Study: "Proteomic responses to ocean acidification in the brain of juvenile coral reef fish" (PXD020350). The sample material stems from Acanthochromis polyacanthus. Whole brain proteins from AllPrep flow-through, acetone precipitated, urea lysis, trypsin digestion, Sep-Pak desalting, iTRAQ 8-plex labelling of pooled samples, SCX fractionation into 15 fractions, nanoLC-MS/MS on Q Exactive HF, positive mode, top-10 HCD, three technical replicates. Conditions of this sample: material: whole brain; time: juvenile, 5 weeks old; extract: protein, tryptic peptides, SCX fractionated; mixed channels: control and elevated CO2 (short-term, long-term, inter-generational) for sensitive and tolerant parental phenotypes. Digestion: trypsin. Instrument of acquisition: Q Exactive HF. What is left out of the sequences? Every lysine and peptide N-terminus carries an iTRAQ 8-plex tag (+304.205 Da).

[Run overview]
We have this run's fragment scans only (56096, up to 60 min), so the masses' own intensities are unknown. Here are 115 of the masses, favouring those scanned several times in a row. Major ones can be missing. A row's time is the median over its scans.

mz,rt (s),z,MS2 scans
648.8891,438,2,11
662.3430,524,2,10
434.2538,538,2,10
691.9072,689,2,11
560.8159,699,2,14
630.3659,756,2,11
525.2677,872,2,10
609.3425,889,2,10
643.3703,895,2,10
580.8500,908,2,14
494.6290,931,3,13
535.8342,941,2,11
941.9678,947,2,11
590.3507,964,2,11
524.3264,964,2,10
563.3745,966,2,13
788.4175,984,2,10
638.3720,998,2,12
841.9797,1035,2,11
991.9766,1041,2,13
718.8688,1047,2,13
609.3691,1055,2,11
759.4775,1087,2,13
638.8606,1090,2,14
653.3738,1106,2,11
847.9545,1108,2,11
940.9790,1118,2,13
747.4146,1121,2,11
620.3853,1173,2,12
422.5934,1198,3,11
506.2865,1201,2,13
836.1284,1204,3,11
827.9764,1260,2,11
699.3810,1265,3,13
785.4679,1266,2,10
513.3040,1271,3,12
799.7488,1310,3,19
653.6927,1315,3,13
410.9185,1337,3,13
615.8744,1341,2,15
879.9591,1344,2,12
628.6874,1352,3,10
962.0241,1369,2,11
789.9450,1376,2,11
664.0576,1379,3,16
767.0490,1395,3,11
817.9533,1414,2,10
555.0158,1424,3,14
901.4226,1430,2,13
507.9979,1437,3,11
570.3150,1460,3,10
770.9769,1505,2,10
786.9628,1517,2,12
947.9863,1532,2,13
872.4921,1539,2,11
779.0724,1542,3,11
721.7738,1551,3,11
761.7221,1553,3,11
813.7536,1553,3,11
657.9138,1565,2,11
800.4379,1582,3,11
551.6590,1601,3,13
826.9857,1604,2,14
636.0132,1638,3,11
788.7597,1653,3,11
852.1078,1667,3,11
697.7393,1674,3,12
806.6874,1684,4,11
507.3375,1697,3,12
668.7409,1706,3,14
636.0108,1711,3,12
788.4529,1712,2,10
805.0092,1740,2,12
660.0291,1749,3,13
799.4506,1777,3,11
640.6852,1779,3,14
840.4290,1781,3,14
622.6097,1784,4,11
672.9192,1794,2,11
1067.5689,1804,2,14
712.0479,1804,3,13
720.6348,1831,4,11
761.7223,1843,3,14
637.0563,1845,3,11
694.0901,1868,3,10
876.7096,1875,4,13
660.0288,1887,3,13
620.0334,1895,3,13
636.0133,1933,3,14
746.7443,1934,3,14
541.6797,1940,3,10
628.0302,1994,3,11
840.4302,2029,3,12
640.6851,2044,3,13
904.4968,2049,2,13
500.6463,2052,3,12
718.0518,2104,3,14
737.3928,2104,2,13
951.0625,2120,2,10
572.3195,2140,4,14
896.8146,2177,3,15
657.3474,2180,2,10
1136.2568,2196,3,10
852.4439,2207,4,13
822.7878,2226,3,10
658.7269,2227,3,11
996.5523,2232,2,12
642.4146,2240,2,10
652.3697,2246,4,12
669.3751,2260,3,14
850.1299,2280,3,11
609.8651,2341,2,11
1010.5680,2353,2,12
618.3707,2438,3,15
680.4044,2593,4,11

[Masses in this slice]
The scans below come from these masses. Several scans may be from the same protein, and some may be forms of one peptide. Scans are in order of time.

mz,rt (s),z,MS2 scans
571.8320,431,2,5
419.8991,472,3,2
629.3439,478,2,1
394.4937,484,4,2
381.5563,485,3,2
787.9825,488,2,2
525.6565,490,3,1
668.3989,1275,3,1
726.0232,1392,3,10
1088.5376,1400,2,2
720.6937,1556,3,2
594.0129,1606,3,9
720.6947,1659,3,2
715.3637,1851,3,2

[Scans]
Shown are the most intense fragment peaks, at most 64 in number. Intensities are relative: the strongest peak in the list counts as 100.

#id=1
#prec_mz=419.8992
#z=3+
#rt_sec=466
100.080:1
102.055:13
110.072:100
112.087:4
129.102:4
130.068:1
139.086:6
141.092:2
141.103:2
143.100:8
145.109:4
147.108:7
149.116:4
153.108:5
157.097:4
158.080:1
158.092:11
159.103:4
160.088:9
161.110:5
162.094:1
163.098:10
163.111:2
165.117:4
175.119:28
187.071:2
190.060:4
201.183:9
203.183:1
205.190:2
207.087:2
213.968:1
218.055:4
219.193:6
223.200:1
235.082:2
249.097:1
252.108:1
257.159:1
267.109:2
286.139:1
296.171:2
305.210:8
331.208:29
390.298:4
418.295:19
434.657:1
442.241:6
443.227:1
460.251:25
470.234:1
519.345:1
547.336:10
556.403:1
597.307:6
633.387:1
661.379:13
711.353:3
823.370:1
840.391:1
Hits:
#1 LENHEGVR (0.99)
Peak annotations:
m/z 102.055: imm(E)
m/z 110.072: imm(H)
m/z 112.087: imm(R-NH3)
m/z 129.102: GV-CO internal
m/z 157.097: GV internal
m/z 158.092: y1-NH3
m/z 175.119: y1
m/z 187.071: EG internal
m/z 249.097: HE-H2O internal
m/z 252.108: NH internal
m/z 257.159: y2-NH3
m/z 267.109: HE internal
m/z 286.139: EGV internal
m/z 305.210: whole tag
m/z 331.208: y3
m/z 390.298: a1
m/z 418.295: b1
m/z 442.241: y4-H2O
m/z 443.227: y4-NH3
m/z 460.251: y4
m/z 519.345: a2
m/z 547.336: b2
m/z 597.307: y5
m/z 633.387: a3
m/z 661.379: b3
m/z 711.353: y6
m/z 823.370: y7-NH3
m/z 840.391: y7

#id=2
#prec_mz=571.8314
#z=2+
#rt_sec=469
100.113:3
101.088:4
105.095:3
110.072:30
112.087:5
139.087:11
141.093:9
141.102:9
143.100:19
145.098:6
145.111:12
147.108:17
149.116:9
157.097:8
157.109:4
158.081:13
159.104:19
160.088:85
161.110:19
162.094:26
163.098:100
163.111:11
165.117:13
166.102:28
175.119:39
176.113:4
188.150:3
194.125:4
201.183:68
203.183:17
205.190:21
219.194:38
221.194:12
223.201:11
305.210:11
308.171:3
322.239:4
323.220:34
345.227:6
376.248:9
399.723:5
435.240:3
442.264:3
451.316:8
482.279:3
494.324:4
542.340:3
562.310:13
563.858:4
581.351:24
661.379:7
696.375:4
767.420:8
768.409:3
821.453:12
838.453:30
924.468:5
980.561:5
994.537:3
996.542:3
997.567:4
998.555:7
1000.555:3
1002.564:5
Hits:
#1 AADVHAVR (0.99)
Peak annotations:
m/z 110.072: imm(H)
m/z 112.087: imm(R-NH3)
m/z 157.109: y1-H2O
m/z 175.119: y1
m/z 305.210: whole tag
m/z 345.227: y3
m/z 376.248: b1
m/z 399.723: b5++
m/z 435.240: b6++
m/z 482.279: y4
m/z 562.310: b3
m/z 581.351: y5
m/z 661.379: b4
m/z 696.375: y6
m/z 767.420: y7

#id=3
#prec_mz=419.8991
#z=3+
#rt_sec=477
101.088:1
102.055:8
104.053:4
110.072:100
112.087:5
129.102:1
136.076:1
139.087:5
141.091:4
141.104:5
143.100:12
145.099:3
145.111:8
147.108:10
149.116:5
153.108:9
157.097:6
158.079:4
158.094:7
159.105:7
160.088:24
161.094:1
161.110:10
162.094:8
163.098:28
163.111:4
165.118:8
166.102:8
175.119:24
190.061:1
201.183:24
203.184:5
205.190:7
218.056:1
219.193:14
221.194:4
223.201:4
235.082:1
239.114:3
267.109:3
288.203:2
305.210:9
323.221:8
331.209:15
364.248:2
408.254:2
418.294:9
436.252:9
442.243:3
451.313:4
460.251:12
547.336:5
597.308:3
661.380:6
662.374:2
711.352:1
Same precursor as scan 1 and at about the same time. The peaks in common include that scan's b1, b2, b3, y1, y3, y4, y5 and y6.
Hits:
#1 LENHEGVR (0.99)
Peak annotations:
m/z 102.055: imm(E)
m/z 110.072: imm(H)
m/z 112.087: imm(R-NH3)
m/z 158.094: y1-NH3
m/z 175.119: y1
m/z 305.210: whole tag
m/z 331.209: y3
m/z 418.294: b1
m/z 442.243: y4-H2O
m/z 460.251: y4
m/z 547.336: b2
m/z 597.308: y5
m/z 661.380: b3
m/z 711.352: y6

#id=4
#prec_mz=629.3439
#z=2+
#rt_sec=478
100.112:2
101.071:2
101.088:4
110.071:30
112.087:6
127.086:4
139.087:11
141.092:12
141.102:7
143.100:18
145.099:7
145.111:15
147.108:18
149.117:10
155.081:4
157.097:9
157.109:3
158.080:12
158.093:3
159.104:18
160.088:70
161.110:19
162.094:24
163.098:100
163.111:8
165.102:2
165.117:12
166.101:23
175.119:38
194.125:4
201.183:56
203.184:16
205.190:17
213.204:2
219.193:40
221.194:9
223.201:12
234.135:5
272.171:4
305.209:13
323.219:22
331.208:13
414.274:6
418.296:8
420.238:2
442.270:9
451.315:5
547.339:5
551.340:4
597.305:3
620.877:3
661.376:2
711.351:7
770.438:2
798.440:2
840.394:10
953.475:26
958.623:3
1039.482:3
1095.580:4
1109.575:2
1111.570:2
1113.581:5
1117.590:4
Same neutral mass as scan 3, in a different charge state and at about the same time. The peaks in common include scan 3's b1, b2, b3, y1, y3, y5 and y6.
Hits:
#1 LENHEGVR (0.90)
Peak annotations:
m/z 110.071: imm(H)
m/z 112.087: imm(R-NH3)
m/z 157.109: y1-H2O
m/z 158.093: y1-NH3
m/z 175.119: y1
m/z 331.208: y3
m/z 418.296: b1
m/z 547.339: b2
m/z 597.305: y5
m/z 661.376: b3
m/z 711.351: y6
m/z 798.440: b4
m/z 840.394: y7

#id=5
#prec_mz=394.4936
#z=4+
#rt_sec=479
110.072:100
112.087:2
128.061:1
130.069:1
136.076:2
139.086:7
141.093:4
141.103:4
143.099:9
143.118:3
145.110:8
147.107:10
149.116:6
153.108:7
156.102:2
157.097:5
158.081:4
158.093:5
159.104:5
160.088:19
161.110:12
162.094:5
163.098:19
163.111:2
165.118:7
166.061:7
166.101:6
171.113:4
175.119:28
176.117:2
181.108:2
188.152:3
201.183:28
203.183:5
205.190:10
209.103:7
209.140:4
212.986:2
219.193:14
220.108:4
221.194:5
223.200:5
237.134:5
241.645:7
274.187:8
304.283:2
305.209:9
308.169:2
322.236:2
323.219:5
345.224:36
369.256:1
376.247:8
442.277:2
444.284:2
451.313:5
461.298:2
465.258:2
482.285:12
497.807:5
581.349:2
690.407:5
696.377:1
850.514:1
Compared with scan 2, the neutral mass is about 432.30 Da heavier. The peaks in common include that scan's y1, y3, y4, y5 and y6.
Hits:
#1 KAADVHAVR (0.99)
Peak annotations:
m/z 110.072: imm(H)
m/z 112.087: imm(R-NH3)
m/z 143.118: AV-CO internal
m/z 158.093: y1-NH3
m/z 171.113: AV internal
m/z 175.119: y1
m/z 181.108: HA-CO internal
m/z 209.103: HA internal
m/z 209.140: VH-CO internal
m/z 237.134: VH internal
m/z 241.645: y4++
m/z 274.187: y2
m/z 305.209: whole tag
m/z 308.169: VHA internal
m/z 345.224: y3
m/z 369.256: b1++
m/z 465.258: y4-NH3
m/z 482.285: y4
m/z 497.807: b4++
m/z 581.349: y5
m/z 696.377: y6

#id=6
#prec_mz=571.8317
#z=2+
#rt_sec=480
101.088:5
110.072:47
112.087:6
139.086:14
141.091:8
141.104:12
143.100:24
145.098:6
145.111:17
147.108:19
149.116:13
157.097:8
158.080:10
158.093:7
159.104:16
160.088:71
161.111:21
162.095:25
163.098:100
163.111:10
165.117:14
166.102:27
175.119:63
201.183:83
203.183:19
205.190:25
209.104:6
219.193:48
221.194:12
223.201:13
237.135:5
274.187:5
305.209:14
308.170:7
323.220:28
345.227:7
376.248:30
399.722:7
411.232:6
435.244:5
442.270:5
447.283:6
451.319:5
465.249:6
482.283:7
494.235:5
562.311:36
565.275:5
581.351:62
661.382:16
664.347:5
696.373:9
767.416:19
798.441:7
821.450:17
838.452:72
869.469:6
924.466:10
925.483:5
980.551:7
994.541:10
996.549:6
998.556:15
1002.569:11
Same precursor as scan 2 and at about the same time. The peaks in common include that scan's b5++, b6++, y1, y3, y4, y5, y6 and y7.
Hits:
#1 AADVHAVR (0.99)
Peak annotations:
m/z 110.072: imm(H)
m/z 112.087: imm(R-NH3)
m/z 158.093: y1-NH3
m/z 175.119: y1
m/z 274.187: y2
m/z 308.170: VHA internal
m/z 345.227: y3
m/z 376.248: b1
m/z 399.722: b5++
m/z 435.244: b6++
m/z 447.283: b2
m/z 465.249: y4-NH3
m/z 482.283: y4
m/z 562.311: b3
m/z 581.351: y5
m/z 661.382: b4
m/z 696.373: y6
m/z 767.416: y7
m/z 798.441: b5
m/z 869.469: b6

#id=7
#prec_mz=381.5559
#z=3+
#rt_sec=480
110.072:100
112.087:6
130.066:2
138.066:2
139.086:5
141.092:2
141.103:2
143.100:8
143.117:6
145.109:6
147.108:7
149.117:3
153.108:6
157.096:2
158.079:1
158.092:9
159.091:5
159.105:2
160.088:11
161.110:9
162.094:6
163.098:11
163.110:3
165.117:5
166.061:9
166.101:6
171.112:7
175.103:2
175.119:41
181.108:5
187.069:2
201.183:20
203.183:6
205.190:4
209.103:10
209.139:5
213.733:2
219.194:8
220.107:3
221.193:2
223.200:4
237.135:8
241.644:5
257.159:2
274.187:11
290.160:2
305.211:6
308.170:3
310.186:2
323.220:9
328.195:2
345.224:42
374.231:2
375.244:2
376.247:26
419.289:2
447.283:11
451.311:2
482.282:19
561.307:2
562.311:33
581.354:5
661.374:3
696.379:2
Same neutral mass as scan 2, at another charge and at about the same time. The peaks in common include that scan's b1, b3, b4, y1, y3, y4, y5 and y6.
Hits:
#1 AADVHAVR (0.99)
Peak annotations:
m/z 110.072: imm(H)
m/z 112.087: imm(R-NH3)
m/z 143.117: AV-CO internal
m/z 158.092: y1-NH3
m/z 171.112: AV internal
m/z 175.119: y1
m/z 181.108: HA-CO internal
m/z 187.069: AD internal
m/z 209.103: HA internal
m/z 209.139: VH-CO internal
m/z 237.135: VH internal
m/z 241.644: y4++
m/z 257.159: y2-NH3
m/z 274.187: y2
m/z 305.211: whole tag
m/z 308.170: VHA internal
m/z 328.195: y3-NH3
m/z 345.224: y3
m/z 376.247: b1
m/z 419.289: a2
m/z 447.283: b2
m/z 482.282: y4
m/z 562.311: b3
m/z 581.354: y5
m/z 661.374: b4
m/z 696.379: y6

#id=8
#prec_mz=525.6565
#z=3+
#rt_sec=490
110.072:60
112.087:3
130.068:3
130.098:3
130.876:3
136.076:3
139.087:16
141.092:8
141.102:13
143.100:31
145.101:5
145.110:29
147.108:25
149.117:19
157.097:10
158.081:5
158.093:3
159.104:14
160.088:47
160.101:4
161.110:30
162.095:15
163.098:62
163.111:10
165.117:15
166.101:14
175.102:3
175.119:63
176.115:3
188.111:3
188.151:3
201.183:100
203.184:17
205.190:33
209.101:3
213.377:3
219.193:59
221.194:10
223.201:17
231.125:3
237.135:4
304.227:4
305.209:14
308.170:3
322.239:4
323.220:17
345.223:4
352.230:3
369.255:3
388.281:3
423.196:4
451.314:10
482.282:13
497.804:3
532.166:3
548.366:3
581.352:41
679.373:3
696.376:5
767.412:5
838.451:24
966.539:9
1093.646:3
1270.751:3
The same neutral mass as scan 5, in a different charge state and at about the same time. Recurring here: scan 5's b1++, b4++, y1, y3, y4, y5 and y6.
Hits:
#1 KAADVHAVR (0.99)
Peak annotations:
m/z 110.072: imm(H)
m/z 112.087: imm(R-NH3)
m/z 158.093: y1-NH3
m/z 175.119: y1
m/z 305.209: whole tag
m/z 308.170: VHA internal
m/z 345.223: y3
m/z 369.255: b1++
m/z 423.196: ADVH internal
m/z 482.282: y4
m/z 497.804: b4++
m/z 581.352: y5
m/z 696.376: y6
m/z 767.412: y7
m/z 838.451: y8

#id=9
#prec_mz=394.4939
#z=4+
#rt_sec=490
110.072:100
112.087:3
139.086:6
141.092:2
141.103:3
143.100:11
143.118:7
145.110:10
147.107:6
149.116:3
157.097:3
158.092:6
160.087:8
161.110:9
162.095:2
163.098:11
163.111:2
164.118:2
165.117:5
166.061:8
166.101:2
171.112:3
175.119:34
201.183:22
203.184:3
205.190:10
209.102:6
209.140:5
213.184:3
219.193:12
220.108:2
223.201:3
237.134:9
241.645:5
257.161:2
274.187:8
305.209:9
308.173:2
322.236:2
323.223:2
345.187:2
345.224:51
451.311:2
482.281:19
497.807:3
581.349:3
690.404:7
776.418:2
Same neutral mass as scan 8, at another charge and at about the same time. Recurring here: that scan's b4++, y1, y3, y4 and y5.
Hits:
#1 KAADVHAVR (0.99)
Peak annotations:
m/z 110.072: imm(H)
m/z 112.087: imm(R-NH3)
m/z 143.118: AV-CO internal
m/z 158.092: y1-NH3
m/z 171.112: AV internal
m/z 175.119: y1
m/z 209.102: HA internal
m/z 209.140: VH-CO internal
m/z 237.134: VH internal
m/z 241.645: y4++
m/z 257.161: y2-NH3
m/z 274.187: y2
m/z 305.209: whole tag
m/z 308.173: VHA internal
m/z 345.224: y3
m/z 482.281: y4
m/z 497.807: b4++
m/z 581.349: y5

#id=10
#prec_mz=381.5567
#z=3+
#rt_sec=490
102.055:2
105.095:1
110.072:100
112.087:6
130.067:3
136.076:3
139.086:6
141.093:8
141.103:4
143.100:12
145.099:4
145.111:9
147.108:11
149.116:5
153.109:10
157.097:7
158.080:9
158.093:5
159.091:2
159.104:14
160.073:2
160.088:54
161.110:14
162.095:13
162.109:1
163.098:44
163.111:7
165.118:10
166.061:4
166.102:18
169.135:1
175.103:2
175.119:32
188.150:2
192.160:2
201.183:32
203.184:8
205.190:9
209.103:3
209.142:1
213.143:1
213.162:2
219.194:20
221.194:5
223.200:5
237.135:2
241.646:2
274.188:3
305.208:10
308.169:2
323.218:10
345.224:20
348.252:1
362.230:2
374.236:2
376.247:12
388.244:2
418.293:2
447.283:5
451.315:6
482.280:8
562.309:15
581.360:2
The same neutral mass as scan 2, at another charge and at about the same time. The peaks in common include that scan's b1, b3, y1, y3, y4 and y5.
Hits:
#1 AADVHAVR (0.99)
Peak annotations:
m/z 110.072: imm(H)
m/z 112.087: imm(R-NH3)
m/z 158.093: y1-NH3
m/z 175.119: y1
m/z 241.646: y4++
m/z 274.188: y2
m/z 308.169: VHA internal
m/z 345.224: y3
m/z 348.252: a1
m/z 376.247: b1
m/z 447.283: b2
m/z 482.280: y4
m/z 562.309: b3
m/z 581.360: y5

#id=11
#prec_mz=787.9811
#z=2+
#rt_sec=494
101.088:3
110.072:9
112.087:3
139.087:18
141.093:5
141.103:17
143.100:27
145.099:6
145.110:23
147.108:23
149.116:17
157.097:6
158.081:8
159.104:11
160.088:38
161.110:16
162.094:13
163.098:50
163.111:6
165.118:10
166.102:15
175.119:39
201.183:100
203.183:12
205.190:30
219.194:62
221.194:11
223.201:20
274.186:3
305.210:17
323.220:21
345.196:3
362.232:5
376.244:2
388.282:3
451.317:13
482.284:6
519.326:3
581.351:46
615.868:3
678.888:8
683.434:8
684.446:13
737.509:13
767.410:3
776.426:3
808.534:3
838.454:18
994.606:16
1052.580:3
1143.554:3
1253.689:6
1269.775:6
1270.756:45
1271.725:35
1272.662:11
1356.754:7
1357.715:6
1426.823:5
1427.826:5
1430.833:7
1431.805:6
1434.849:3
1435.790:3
The same neutral mass as scan 8, in a different charge state and at about the same time. Recurring here: scan 8's y1, y4, y5, y7 and y8.
Hits:
#1 KAADVHAVR (0.99)
Peak annotations:
m/z 110.072: imm(H)
m/z 112.087: imm(R-NH3)
m/z 175.119: y1
m/z 274.186: y2
m/z 305.210: whole tag
m/z 482.284: y4
m/z 581.351: y5
m/z 615.868: b6++
m/z 737.509: b1
m/z 767.410: y7
m/z 808.534: b2
m/z 838.454: y8
m/z 994.606: b4

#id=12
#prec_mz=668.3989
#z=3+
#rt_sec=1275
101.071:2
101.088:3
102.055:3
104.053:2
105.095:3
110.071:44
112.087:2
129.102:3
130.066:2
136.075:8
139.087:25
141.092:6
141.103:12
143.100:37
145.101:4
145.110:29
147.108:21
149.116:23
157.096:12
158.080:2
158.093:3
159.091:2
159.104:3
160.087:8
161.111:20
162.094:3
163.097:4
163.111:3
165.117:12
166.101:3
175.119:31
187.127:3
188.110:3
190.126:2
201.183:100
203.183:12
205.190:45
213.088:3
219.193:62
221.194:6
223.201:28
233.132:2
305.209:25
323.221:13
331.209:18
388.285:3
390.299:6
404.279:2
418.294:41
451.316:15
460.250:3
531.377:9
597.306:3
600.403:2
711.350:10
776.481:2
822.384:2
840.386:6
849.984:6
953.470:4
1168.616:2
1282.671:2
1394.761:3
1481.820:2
Relative to scan 1, the neutral mass is about 745.50 Da heavier. Shared peaks include that scan's b1, y1, y3, y4, y5, y6 and y7.
Hits:
#1 IISKLENHEGVR (0.99)
Peak annotations:
m/z 102.055: imm(E)
m/z 110.071: imm(H)
m/z 112.087: imm(R-NH3)
m/z 158.093: y1-NH3
m/z 175.119: y1
m/z 305.209: whole tag
m/z 331.209: y3
m/z 390.299: a1
m/z 418.294: b1
m/z 460.250: y4
m/z 531.377: b2
m/z 597.306: y5
m/z 600.403: b3-H2O
m/z 711.350: y6
m/z 822.384: y7-H2O
m/z 840.386: y7
m/z 953.470: y8

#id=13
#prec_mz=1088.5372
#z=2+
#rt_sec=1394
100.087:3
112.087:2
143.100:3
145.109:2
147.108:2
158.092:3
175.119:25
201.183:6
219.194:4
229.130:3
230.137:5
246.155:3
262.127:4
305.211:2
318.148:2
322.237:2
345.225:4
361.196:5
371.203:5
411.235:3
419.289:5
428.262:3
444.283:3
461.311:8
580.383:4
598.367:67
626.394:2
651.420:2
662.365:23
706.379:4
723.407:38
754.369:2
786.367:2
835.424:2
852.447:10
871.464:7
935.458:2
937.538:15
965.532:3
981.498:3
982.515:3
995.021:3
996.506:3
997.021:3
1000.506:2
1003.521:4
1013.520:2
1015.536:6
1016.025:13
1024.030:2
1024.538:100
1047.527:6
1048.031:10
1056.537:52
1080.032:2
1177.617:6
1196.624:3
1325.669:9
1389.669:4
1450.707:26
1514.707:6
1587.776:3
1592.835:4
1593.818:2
Hits:
#1 RFDEIM(+15.99)EASDGIM(+15.99)VAR (0.99)
Peak annotations:
m/z 112.087: imm(R-NH3)
m/z 158.092: y1-NH3
m/z 175.119: y1
m/z 229.130: y2-NH3
m/z 246.155: y2
m/z 305.211: whole tag
m/z 318.148: GIM(+15.99) internal
m/z 345.225: y3
m/z 428.262: y4-CH4SO
m/z 461.311: b1
m/z 580.383: a2
m/z 598.367: y6-CH4SO
m/z 662.365: y6
m/z 706.379: b3-NH3
m/z 723.407: b3
m/z 786.367: b11++
m/z 835.424: b4-NH3
m/z 852.447: b4
m/z 871.464: y9-CH4SO
m/z 935.458: y9
m/z 937.538: a5
m/z 965.532: b5
m/z 1000.506: y10-CH4SO
m/z 1056.537: precursor-CH4SO++
m/z 1080.032: precursor-NH3++
m/z 1177.617: b7-CH4SO
m/z 1389.669: y13-CH4SO
m/z 1450.707: b10-CH4SO
m/z 1514.707: b10

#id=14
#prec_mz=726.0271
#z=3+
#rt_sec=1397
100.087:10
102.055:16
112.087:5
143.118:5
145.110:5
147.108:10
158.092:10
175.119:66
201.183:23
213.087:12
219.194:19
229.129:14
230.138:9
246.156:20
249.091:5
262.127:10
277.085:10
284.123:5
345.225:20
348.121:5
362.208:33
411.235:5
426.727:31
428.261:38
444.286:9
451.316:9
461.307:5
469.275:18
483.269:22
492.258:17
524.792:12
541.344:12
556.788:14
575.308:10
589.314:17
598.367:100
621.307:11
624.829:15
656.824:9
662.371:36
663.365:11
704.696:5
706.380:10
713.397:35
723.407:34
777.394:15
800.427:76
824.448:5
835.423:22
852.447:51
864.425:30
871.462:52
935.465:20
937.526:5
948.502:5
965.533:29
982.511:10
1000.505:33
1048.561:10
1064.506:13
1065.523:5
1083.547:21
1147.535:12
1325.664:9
The same neutral mass as scan 13, in a different charge state and at about the same time. The peaks in common include scan 13's b3, b4, b5, y1, y2, y3, y6 and y9.
Hits:
#1 RFDEIM(+15.99)EASDGIM(+15.99)VAR (0.99)
Peak annotations:
m/z 102.055: imm(E)
m/z 112.087: imm(R-NH3)
m/z 158.092: y1-NH3
m/z 175.119: y1
m/z 229.129: y2-NH3
m/z 246.156: y2
m/z 249.091: M(+15.99)E-CO internal
m/z 277.085: M(+15.99)E internal
m/z 345.225: y3
m/z 348.121: M(+15.99)EA internal
m/z 362.208: b3++
m/z 426.727: b4++
m/z 428.261: y4-CH4SO
m/z 461.307: b1
m/z 483.269: b5++
m/z 492.258: y4
m/z 541.344: y5-CH4SO
m/z 556.788: b6++
m/z 598.367: y6-CH4SO
m/z 621.307: b7++
m/z 656.824: b8++
m/z 662.371: y6
m/z 704.696: precursor-CH4SO+++
m/z 706.380: b3-NH3
m/z 713.397: y7-CH4SO
m/z 723.407: b3
m/z 777.394: y7
m/z 800.427: y8-CH4SO
m/z 835.423: b4-NH3
m/z 852.447: b4
m/z 864.425: y8
m/z 871.462: y9-CH4SO
m/z 935.465: y9
m/z 948.502: b5-NH3
m/z 965.533: b5
m/z 1000.505: y10-CH4SO
m/z 1064.506: y10
m/z 1147.535: y11-CH4SO

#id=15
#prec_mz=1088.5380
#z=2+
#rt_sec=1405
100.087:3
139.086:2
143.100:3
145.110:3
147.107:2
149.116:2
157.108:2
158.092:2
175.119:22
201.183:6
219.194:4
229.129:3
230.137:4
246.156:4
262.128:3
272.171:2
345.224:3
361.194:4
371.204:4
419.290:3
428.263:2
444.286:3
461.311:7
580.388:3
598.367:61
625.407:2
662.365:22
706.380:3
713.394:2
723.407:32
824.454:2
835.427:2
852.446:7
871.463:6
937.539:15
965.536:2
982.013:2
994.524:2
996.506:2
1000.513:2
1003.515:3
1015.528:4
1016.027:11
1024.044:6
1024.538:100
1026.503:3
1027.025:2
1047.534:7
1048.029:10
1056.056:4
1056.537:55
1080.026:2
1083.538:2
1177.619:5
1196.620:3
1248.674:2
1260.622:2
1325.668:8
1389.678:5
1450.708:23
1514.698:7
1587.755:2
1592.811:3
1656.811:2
Same precursor as scan 13 and at about the same time. Recurring here: that scan's b3, b4, b5, b10, y1, y2, y3 and y6.
Hits:
#1 RFDEIM(+15.99)EASDGIM(+15.99)VAR (0.99)
Peak annotations:
m/z 157.108: y1-H2O
m/z 158.092: y1-NH3
m/z 175.119: y1
m/z 229.129: y2-NH3
m/z 246.156: y2
m/z 345.224: y3
m/z 428.263: y4-CH4SO
m/z 461.311: b1
m/z 580.388: a2
m/z 598.367: y6-CH4SO
m/z 662.365: y6
m/z 706.380: b3-NH3
m/z 713.394: y7-CH4SO
m/z 723.407: b3
m/z 824.454: a4
m/z 835.427: b4-NH3
m/z 852.446: b4
m/z 871.463: y9-CH4SO
m/z 937.539: a5
m/z 965.536: b5
m/z 1056.537: precursor-CH4SO++
m/z 1080.026: precursor-NH3++
m/z 1177.619: b7-CH4SO
m/z 1260.622: y12-CH4SO
m/z 1450.708: b10-CH4SO
m/z 1514.698: b10

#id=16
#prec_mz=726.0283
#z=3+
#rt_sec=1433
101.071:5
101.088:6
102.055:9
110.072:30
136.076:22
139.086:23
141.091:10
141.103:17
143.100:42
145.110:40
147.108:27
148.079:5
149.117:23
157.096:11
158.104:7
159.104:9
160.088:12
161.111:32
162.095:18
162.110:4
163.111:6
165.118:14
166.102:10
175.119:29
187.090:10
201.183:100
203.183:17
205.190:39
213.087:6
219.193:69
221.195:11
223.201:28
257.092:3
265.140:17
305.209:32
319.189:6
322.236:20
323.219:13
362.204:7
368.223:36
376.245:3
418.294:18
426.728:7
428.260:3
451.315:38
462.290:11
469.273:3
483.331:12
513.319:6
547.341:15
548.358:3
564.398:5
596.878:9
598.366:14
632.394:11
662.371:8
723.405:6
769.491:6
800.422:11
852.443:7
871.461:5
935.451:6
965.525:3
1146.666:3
The same neutral mass as scan 15, at another charge and at about the same time. Recurring here: scan 15's b3, b4, b5, y1 and y6.
Hits:
#1 RFDEIM(+15.99)EASDGIM(+15.99)VAR (0.90)
Peak annotations:
m/z 102.055: imm(E)
m/z 175.119: y1
m/z 305.209: whole tag
m/z 362.204: b3++
m/z 426.728: b4++
m/z 428.260: y4-CH4SO
m/z 598.366: y6-CH4SO
m/z 662.371: y6
m/z 723.405: b3
m/z 800.422: y8-CH4SO
m/z 852.443: b4
m/z 871.461: y9-CH4SO
m/z 935.451: y9
m/z 965.525: b5

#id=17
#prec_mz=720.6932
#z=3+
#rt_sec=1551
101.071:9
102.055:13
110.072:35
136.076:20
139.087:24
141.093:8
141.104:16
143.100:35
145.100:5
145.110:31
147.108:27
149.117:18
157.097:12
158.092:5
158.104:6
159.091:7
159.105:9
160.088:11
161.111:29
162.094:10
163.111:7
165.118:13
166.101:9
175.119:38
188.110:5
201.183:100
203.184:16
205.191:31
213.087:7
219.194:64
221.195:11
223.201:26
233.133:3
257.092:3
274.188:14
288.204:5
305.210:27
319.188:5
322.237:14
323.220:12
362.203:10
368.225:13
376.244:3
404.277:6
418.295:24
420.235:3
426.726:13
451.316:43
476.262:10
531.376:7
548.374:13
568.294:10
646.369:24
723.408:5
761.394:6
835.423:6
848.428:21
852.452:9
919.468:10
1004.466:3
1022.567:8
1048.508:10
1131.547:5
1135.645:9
Compared with scan 14, the neutral mass is about 16.00 Da lighter. Recurring here: that scan's b3, b3++, b4, b4++ and y1. Moved by the same mass: scan 14's y4 to 476.262, y6 to 646.369, y7 to 761.394, y8 to 848.428, y9 to 919.468.
Hits:
#1 RFDEIM(+15.99)EASDGIMVAR (0.99)
Peak annotations:
m/z 102.055: imm(E)
m/z 158.092: y1-NH3
m/z 175.119: y1
m/z 305.210: whole tag
m/z 362.203: b3++
m/z 426.726: b4++
m/z 476.262: y4
m/z 646.369: y6
m/z 723.408: b3
m/z 761.394: y7
m/z 835.423: b4-NH3
m/z 848.428: y8
m/z 852.452: b4
m/z 919.468: y9
m/z 1048.508: y10
m/z 1131.547: y11-CH4SO

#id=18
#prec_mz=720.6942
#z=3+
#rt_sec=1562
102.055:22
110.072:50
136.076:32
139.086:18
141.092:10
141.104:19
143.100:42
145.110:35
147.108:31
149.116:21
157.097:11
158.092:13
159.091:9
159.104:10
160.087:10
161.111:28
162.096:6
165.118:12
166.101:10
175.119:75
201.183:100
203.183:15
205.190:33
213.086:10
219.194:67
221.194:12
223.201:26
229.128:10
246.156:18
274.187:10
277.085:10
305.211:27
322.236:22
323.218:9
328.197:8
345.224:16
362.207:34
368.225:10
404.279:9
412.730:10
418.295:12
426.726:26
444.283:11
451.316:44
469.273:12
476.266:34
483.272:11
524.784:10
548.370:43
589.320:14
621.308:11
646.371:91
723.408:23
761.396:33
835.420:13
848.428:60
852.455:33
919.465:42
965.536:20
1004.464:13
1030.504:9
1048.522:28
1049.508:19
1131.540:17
The same precursor as scan 17 and at about the same time. Shared peaks include scan 17's b4, b4++, y1, y4, y6, y7, y8 and y9.
Hits:
#1 RFDEIM(+15.99)EASDGIMVAR (0.99)
Peak annotations:
m/z 102.055: imm(E)
m/z 158.092: y1-NH3
m/z 175.119: y1
m/z 229.128: y2-NH3
m/z 246.156: y2
m/z 305.211: whole tag
m/z 328.197: y3-NH3
m/z 345.224: y3
m/z 362.207: b3++
m/z 426.726: b4++
m/z 476.266: y4
m/z 483.272: b5++
m/z 621.308: b7++
m/z 646.371: y6
m/z 723.408: b3
m/z 761.396: y7
m/z 835.420: b4-NH3
m/z 848.428: y8
m/z 852.455: b4
m/z 919.465: y9
m/z 965.536: b5
m/z 1030.504: y10-H2O
m/z 1131.540: y11-CH4SO

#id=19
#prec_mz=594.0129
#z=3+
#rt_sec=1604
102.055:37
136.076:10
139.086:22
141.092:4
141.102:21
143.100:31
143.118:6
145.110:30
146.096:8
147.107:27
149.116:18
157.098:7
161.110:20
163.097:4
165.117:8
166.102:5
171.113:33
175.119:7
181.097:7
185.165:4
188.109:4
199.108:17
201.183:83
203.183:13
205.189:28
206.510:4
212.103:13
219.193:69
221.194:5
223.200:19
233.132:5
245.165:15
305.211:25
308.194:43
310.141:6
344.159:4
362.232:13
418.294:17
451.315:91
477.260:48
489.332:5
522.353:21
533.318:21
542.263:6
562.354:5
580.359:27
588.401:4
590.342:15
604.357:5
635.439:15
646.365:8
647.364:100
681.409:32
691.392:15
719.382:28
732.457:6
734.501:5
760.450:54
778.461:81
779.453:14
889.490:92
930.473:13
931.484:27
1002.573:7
Hits:
#1 GDLGIEIPTEK (0.99)
Peak annotations:
m/z 102.055: imm(E)
m/z 305.211: whole tag
m/z 362.232: b1
m/z 451.315: y1
m/z 477.260: b2
m/z 562.354: a3
m/z 580.359: y2
m/z 590.342: b3
m/z 647.364: b4
m/z 681.409: y3
m/z 732.457: a5
m/z 760.450: b5
m/z 778.461: y4
m/z 889.490: b6
m/z 1002.573: b7
Probable second peptide in the scan: LADDPNIVIAK [z=3] - b2 489.332, y2 522.353, b3 604.357, y3 635.439, b4 719.382, y4 734.501

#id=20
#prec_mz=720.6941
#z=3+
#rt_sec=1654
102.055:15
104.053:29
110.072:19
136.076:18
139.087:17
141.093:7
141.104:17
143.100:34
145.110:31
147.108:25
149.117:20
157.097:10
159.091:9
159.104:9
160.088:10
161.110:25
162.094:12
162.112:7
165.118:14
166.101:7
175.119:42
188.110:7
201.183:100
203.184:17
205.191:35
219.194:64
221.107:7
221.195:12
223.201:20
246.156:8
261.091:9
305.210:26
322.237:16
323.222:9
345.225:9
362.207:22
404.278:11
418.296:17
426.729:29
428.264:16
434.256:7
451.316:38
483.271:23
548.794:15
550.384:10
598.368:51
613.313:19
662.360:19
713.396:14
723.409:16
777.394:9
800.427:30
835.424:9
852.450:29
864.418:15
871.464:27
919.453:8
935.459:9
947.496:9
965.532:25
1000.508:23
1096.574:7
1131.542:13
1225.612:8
Same precursor as scan 18, but 2 min later. A modification may sit on another residue here, which would move the fragments between the two sites. Recurring here: that scan's b3++, b4, b4++, b5, b5++, y1, y2 and y3.
Hits:
#1 RFDEIMEASDGIM(+15.99)VAR (0.99)
Peak annotations:
m/z 102.055: imm(E)
m/z 104.053: imm(M)
m/z 175.119: y1
m/z 246.156: y2
m/z 305.210: whole tag
m/z 345.225: y3
m/z 362.207: b3++
m/z 426.729: b4++
m/z 428.264: y4-CH4SO
m/z 483.271: b5++
m/z 548.794: b6++
m/z 598.368: y6-CH4SO
m/z 613.313: b7++
m/z 662.360: y6
m/z 713.396: y7-CH4SO
m/z 723.409: b3
m/z 777.394: y7
m/z 800.427: y8-CH4SO
m/z 835.424: b4-NH3
m/z 852.450: b4
m/z 864.418: y8
m/z 871.464: y9-CH4SO
m/z 935.459: y9
m/z 965.532: b5
m/z 1000.508: y10-CH4SO
m/z 1096.574: b6
m/z 1131.542: y11-CH4SO
m/z 1225.612: b7

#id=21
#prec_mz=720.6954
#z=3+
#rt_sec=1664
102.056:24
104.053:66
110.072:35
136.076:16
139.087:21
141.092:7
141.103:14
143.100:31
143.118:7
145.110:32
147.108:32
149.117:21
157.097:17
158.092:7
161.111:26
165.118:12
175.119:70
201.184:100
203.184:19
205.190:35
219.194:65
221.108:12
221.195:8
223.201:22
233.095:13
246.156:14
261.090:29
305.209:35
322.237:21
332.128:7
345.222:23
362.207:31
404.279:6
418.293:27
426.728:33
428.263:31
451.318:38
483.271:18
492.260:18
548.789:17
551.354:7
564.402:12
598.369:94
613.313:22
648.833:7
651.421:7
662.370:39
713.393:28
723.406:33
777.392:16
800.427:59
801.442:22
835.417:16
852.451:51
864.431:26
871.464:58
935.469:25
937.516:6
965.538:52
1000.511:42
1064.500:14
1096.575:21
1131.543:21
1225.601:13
The same precursor as scan 18, but 2 min later. A modification may sit on another residue here, which would move the fragments between the two sites. The peaks in common include scan 18's b3++, b4, b4++, b5, b5++, y1, y2 and y3.
Hits:
#1 RFDEIMEASDGIM(+15.99)VAR (0.99)
Peak annotations:
m/z 102.056: imm(E)
m/z 104.053: imm(M)
m/z 158.092: y1-NH3
m/z 175.119: y1
m/z 246.156: y2
m/z 332.128: MEA internal
m/z 345.222: y3
m/z 362.207: b3++
m/z 426.728: b4++
m/z 428.263: y4-CH4SO
m/z 483.271: b5++
m/z 492.260: y4
m/z 548.789: b6++
m/z 598.369: y6-CH4SO
m/z 613.313: b7++
m/z 648.833: b8++
m/z 662.370: y6
m/z 713.393: y7-CH4SO
m/z 723.406: b3
m/z 777.392: y7
m/z 800.427: y8-CH4SO
m/z 835.417: b4-NH3
m/z 852.451: b4
m/z 864.431: y8
m/z 871.464: y9-CH4SO
m/z 935.469: y9
m/z 965.538: b5
m/z 1000.511: y10-CH4SO
m/z 1064.500: y10
m/z 1096.575: b6
m/z 1131.543: y11-CH4SO
m/z 1225.601: b7

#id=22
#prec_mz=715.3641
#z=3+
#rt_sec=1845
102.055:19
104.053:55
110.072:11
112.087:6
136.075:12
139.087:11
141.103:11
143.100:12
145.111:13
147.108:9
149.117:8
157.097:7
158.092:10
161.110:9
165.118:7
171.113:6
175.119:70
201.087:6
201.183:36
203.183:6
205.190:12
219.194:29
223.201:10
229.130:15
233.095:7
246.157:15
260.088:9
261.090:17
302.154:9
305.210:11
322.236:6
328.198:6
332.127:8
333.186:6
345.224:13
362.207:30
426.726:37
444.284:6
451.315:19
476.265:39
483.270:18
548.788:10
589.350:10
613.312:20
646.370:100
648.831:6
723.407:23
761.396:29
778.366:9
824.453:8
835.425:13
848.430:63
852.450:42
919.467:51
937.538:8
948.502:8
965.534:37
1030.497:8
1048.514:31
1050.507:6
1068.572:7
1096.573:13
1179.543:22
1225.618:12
Compared with scan 17, this peptide measures about 15.99 Da lighter. The peaks in common include scan 17's b4++, y1, y4, y6, y7, y8, y9 and y10.
Hits:
#1 RFDEIMEASDGIMVAR (0.99)
Peak annotations:
m/z 102.055: imm(E)
m/z 104.053: imm(M)
m/z 112.087: imm(R-NH3)
m/z 158.092: y1-NH3
m/z 171.113: GI internal
m/z 175.119: y1
m/z 201.087: EA internal
m/z 229.130: y2-NH3
m/z 233.095: ME-CO internal
m/z 246.157: y2
m/z 260.088: SDG internal
m/z 261.090: ME internal
m/z 302.154: GIM internal
m/z 305.210: whole tag
m/z 328.198: y3-NH3
m/z 332.127: MEA internal
m/z 345.224: y3
m/z 362.207: b3++
m/z 426.726: b4++
m/z 476.265: y4
m/z 483.270: b5++
m/z 548.788: b6++
m/z 589.350: y5
m/z 613.312: b7++
m/z 646.370: y6
m/z 648.831: b8++
m/z 723.407: b3
m/z 761.396: y7
m/z 778.366: b11++
m/z 824.453: a4
m/z 835.425: b4-NH3
m/z 848.430: y8
m/z 852.450: b4
m/z 919.467: y9
m/z 937.538: a5
m/z 948.502: b5-NH3
m/z 965.534: b5
m/z 1030.497: y10-H2O
m/z 1048.514: y10
m/z 1068.572: a6
m/z 1096.573: b6
m/z 1179.543: y11
m/z 1225.618: b7

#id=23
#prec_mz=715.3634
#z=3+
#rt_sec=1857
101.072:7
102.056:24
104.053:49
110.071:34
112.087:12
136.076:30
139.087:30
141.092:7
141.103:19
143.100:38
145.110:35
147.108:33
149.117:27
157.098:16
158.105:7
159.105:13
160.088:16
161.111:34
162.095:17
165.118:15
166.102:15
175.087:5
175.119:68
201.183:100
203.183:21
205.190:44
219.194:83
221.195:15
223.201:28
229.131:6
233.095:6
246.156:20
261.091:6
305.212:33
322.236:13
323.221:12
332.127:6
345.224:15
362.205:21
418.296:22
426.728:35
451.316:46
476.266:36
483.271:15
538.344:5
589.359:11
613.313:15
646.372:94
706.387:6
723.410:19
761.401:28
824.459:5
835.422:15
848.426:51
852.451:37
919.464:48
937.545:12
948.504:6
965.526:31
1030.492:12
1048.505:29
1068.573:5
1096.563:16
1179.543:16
Same precursor as scan 22 and at about the same time. Recurring here: that scan's y4, y5, y6, y7, y8, y9, y10 and y11.
Hits:
#1 RFDEIMEASDGIMVAR (0.99)
Peak annotations:
m/z 102.056: imm(E)
m/z 104.053: imm(M)
m/z 112.087: imm(R-NH3)
m/z 175.119: y1
m/z 229.131: y2-NH3
m/z 233.095: ME-CO internal
m/z 246.156: y2
m/z 261.091: ME internal
m/z 305.212: whole tag
m/z 332.127: MEA internal
m/z 345.224: y3
m/z 362.205: b3++
m/z 426.728: b4++
m/z 476.266: y4
m/z 483.271: b5++
m/z 589.359: y5
m/z 613.313: b7++
m/z 646.372: y6
m/z 706.387: b3-NH3
m/z 723.410: b3
m/z 761.401: y7
m/z 824.459: a4
m/z 835.422: b4-NH3
m/z 848.426: y8
m/z 852.451: b4
m/z 919.464: y9
m/z 937.545: a5
m/z 948.504: b5-NH3
m/z 965.526: b5
m/z 1030.492: y10-H2O
m/z 1048.505: y10
m/z 1096.563: b6
m/z 1179.543: y11

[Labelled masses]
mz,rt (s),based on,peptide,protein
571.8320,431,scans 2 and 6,AADVHAVR,Pyruvate kinase (A0A3Q1FJB1)
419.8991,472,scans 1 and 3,LENHEGVR,Pyruvate kinase (A0A3Q1FJB1)
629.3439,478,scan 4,LENHEGVR,Pyruvate kinase (A0A3Q1FJB1)
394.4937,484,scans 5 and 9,KAADVHAVR,Pyruvate kinase (A0A3Q1FJB1)
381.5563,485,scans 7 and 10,AADVHAVR,Pyruvate kinase (A0A3Q1FJB1)
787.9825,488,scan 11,KAADVHAVR,Pyruvate kinase (A0A3Q1FJB1)
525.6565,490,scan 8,KAADVHAVR,Pyruvate kinase (A0A3Q1FJB1)
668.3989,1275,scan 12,IISKLENHEGVR,Pyruvate kinase (A0A3Q1FJB1)
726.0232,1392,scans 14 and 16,RFDEIM(+15.99)EASDGIM(+15.99)VAR,Pyruvate kinase (A0A3Q1FJB1)
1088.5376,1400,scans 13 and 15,RFDEIM(+15.99)EASDGIM(+15.99)VAR,Pyruvate kinase (A0A3Q1FJB1)
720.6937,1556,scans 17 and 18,RFDEIM(+15.99)EASDGIMVAR,Pyruvate kinase (A0A3Q1FJB1)
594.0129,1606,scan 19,GDLGIEIPTEK,Pyruvate kinase (A0A3Q1FJB1)
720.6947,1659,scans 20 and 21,RFDEIMEASDGIM(+15.99)VAR,Pyruvate kinase (A0A3Q1FJB1)
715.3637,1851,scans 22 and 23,RFDEIMEASDGIMVAR,Pyruvate kinase (A0A3Q1FJB1)

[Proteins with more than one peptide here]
- Scans 1, 2, 3, 4, 5, 6, 7, 8, 9, 10, 11, 12, 13, 14, 15, 16, 17, 18, 19, 20, 21, 22 and 23: 6 peptides of Pyruvate kinase (A0A3Q1FJB1). These scans cover residues 248-256 and 268-306 of its 532 residues.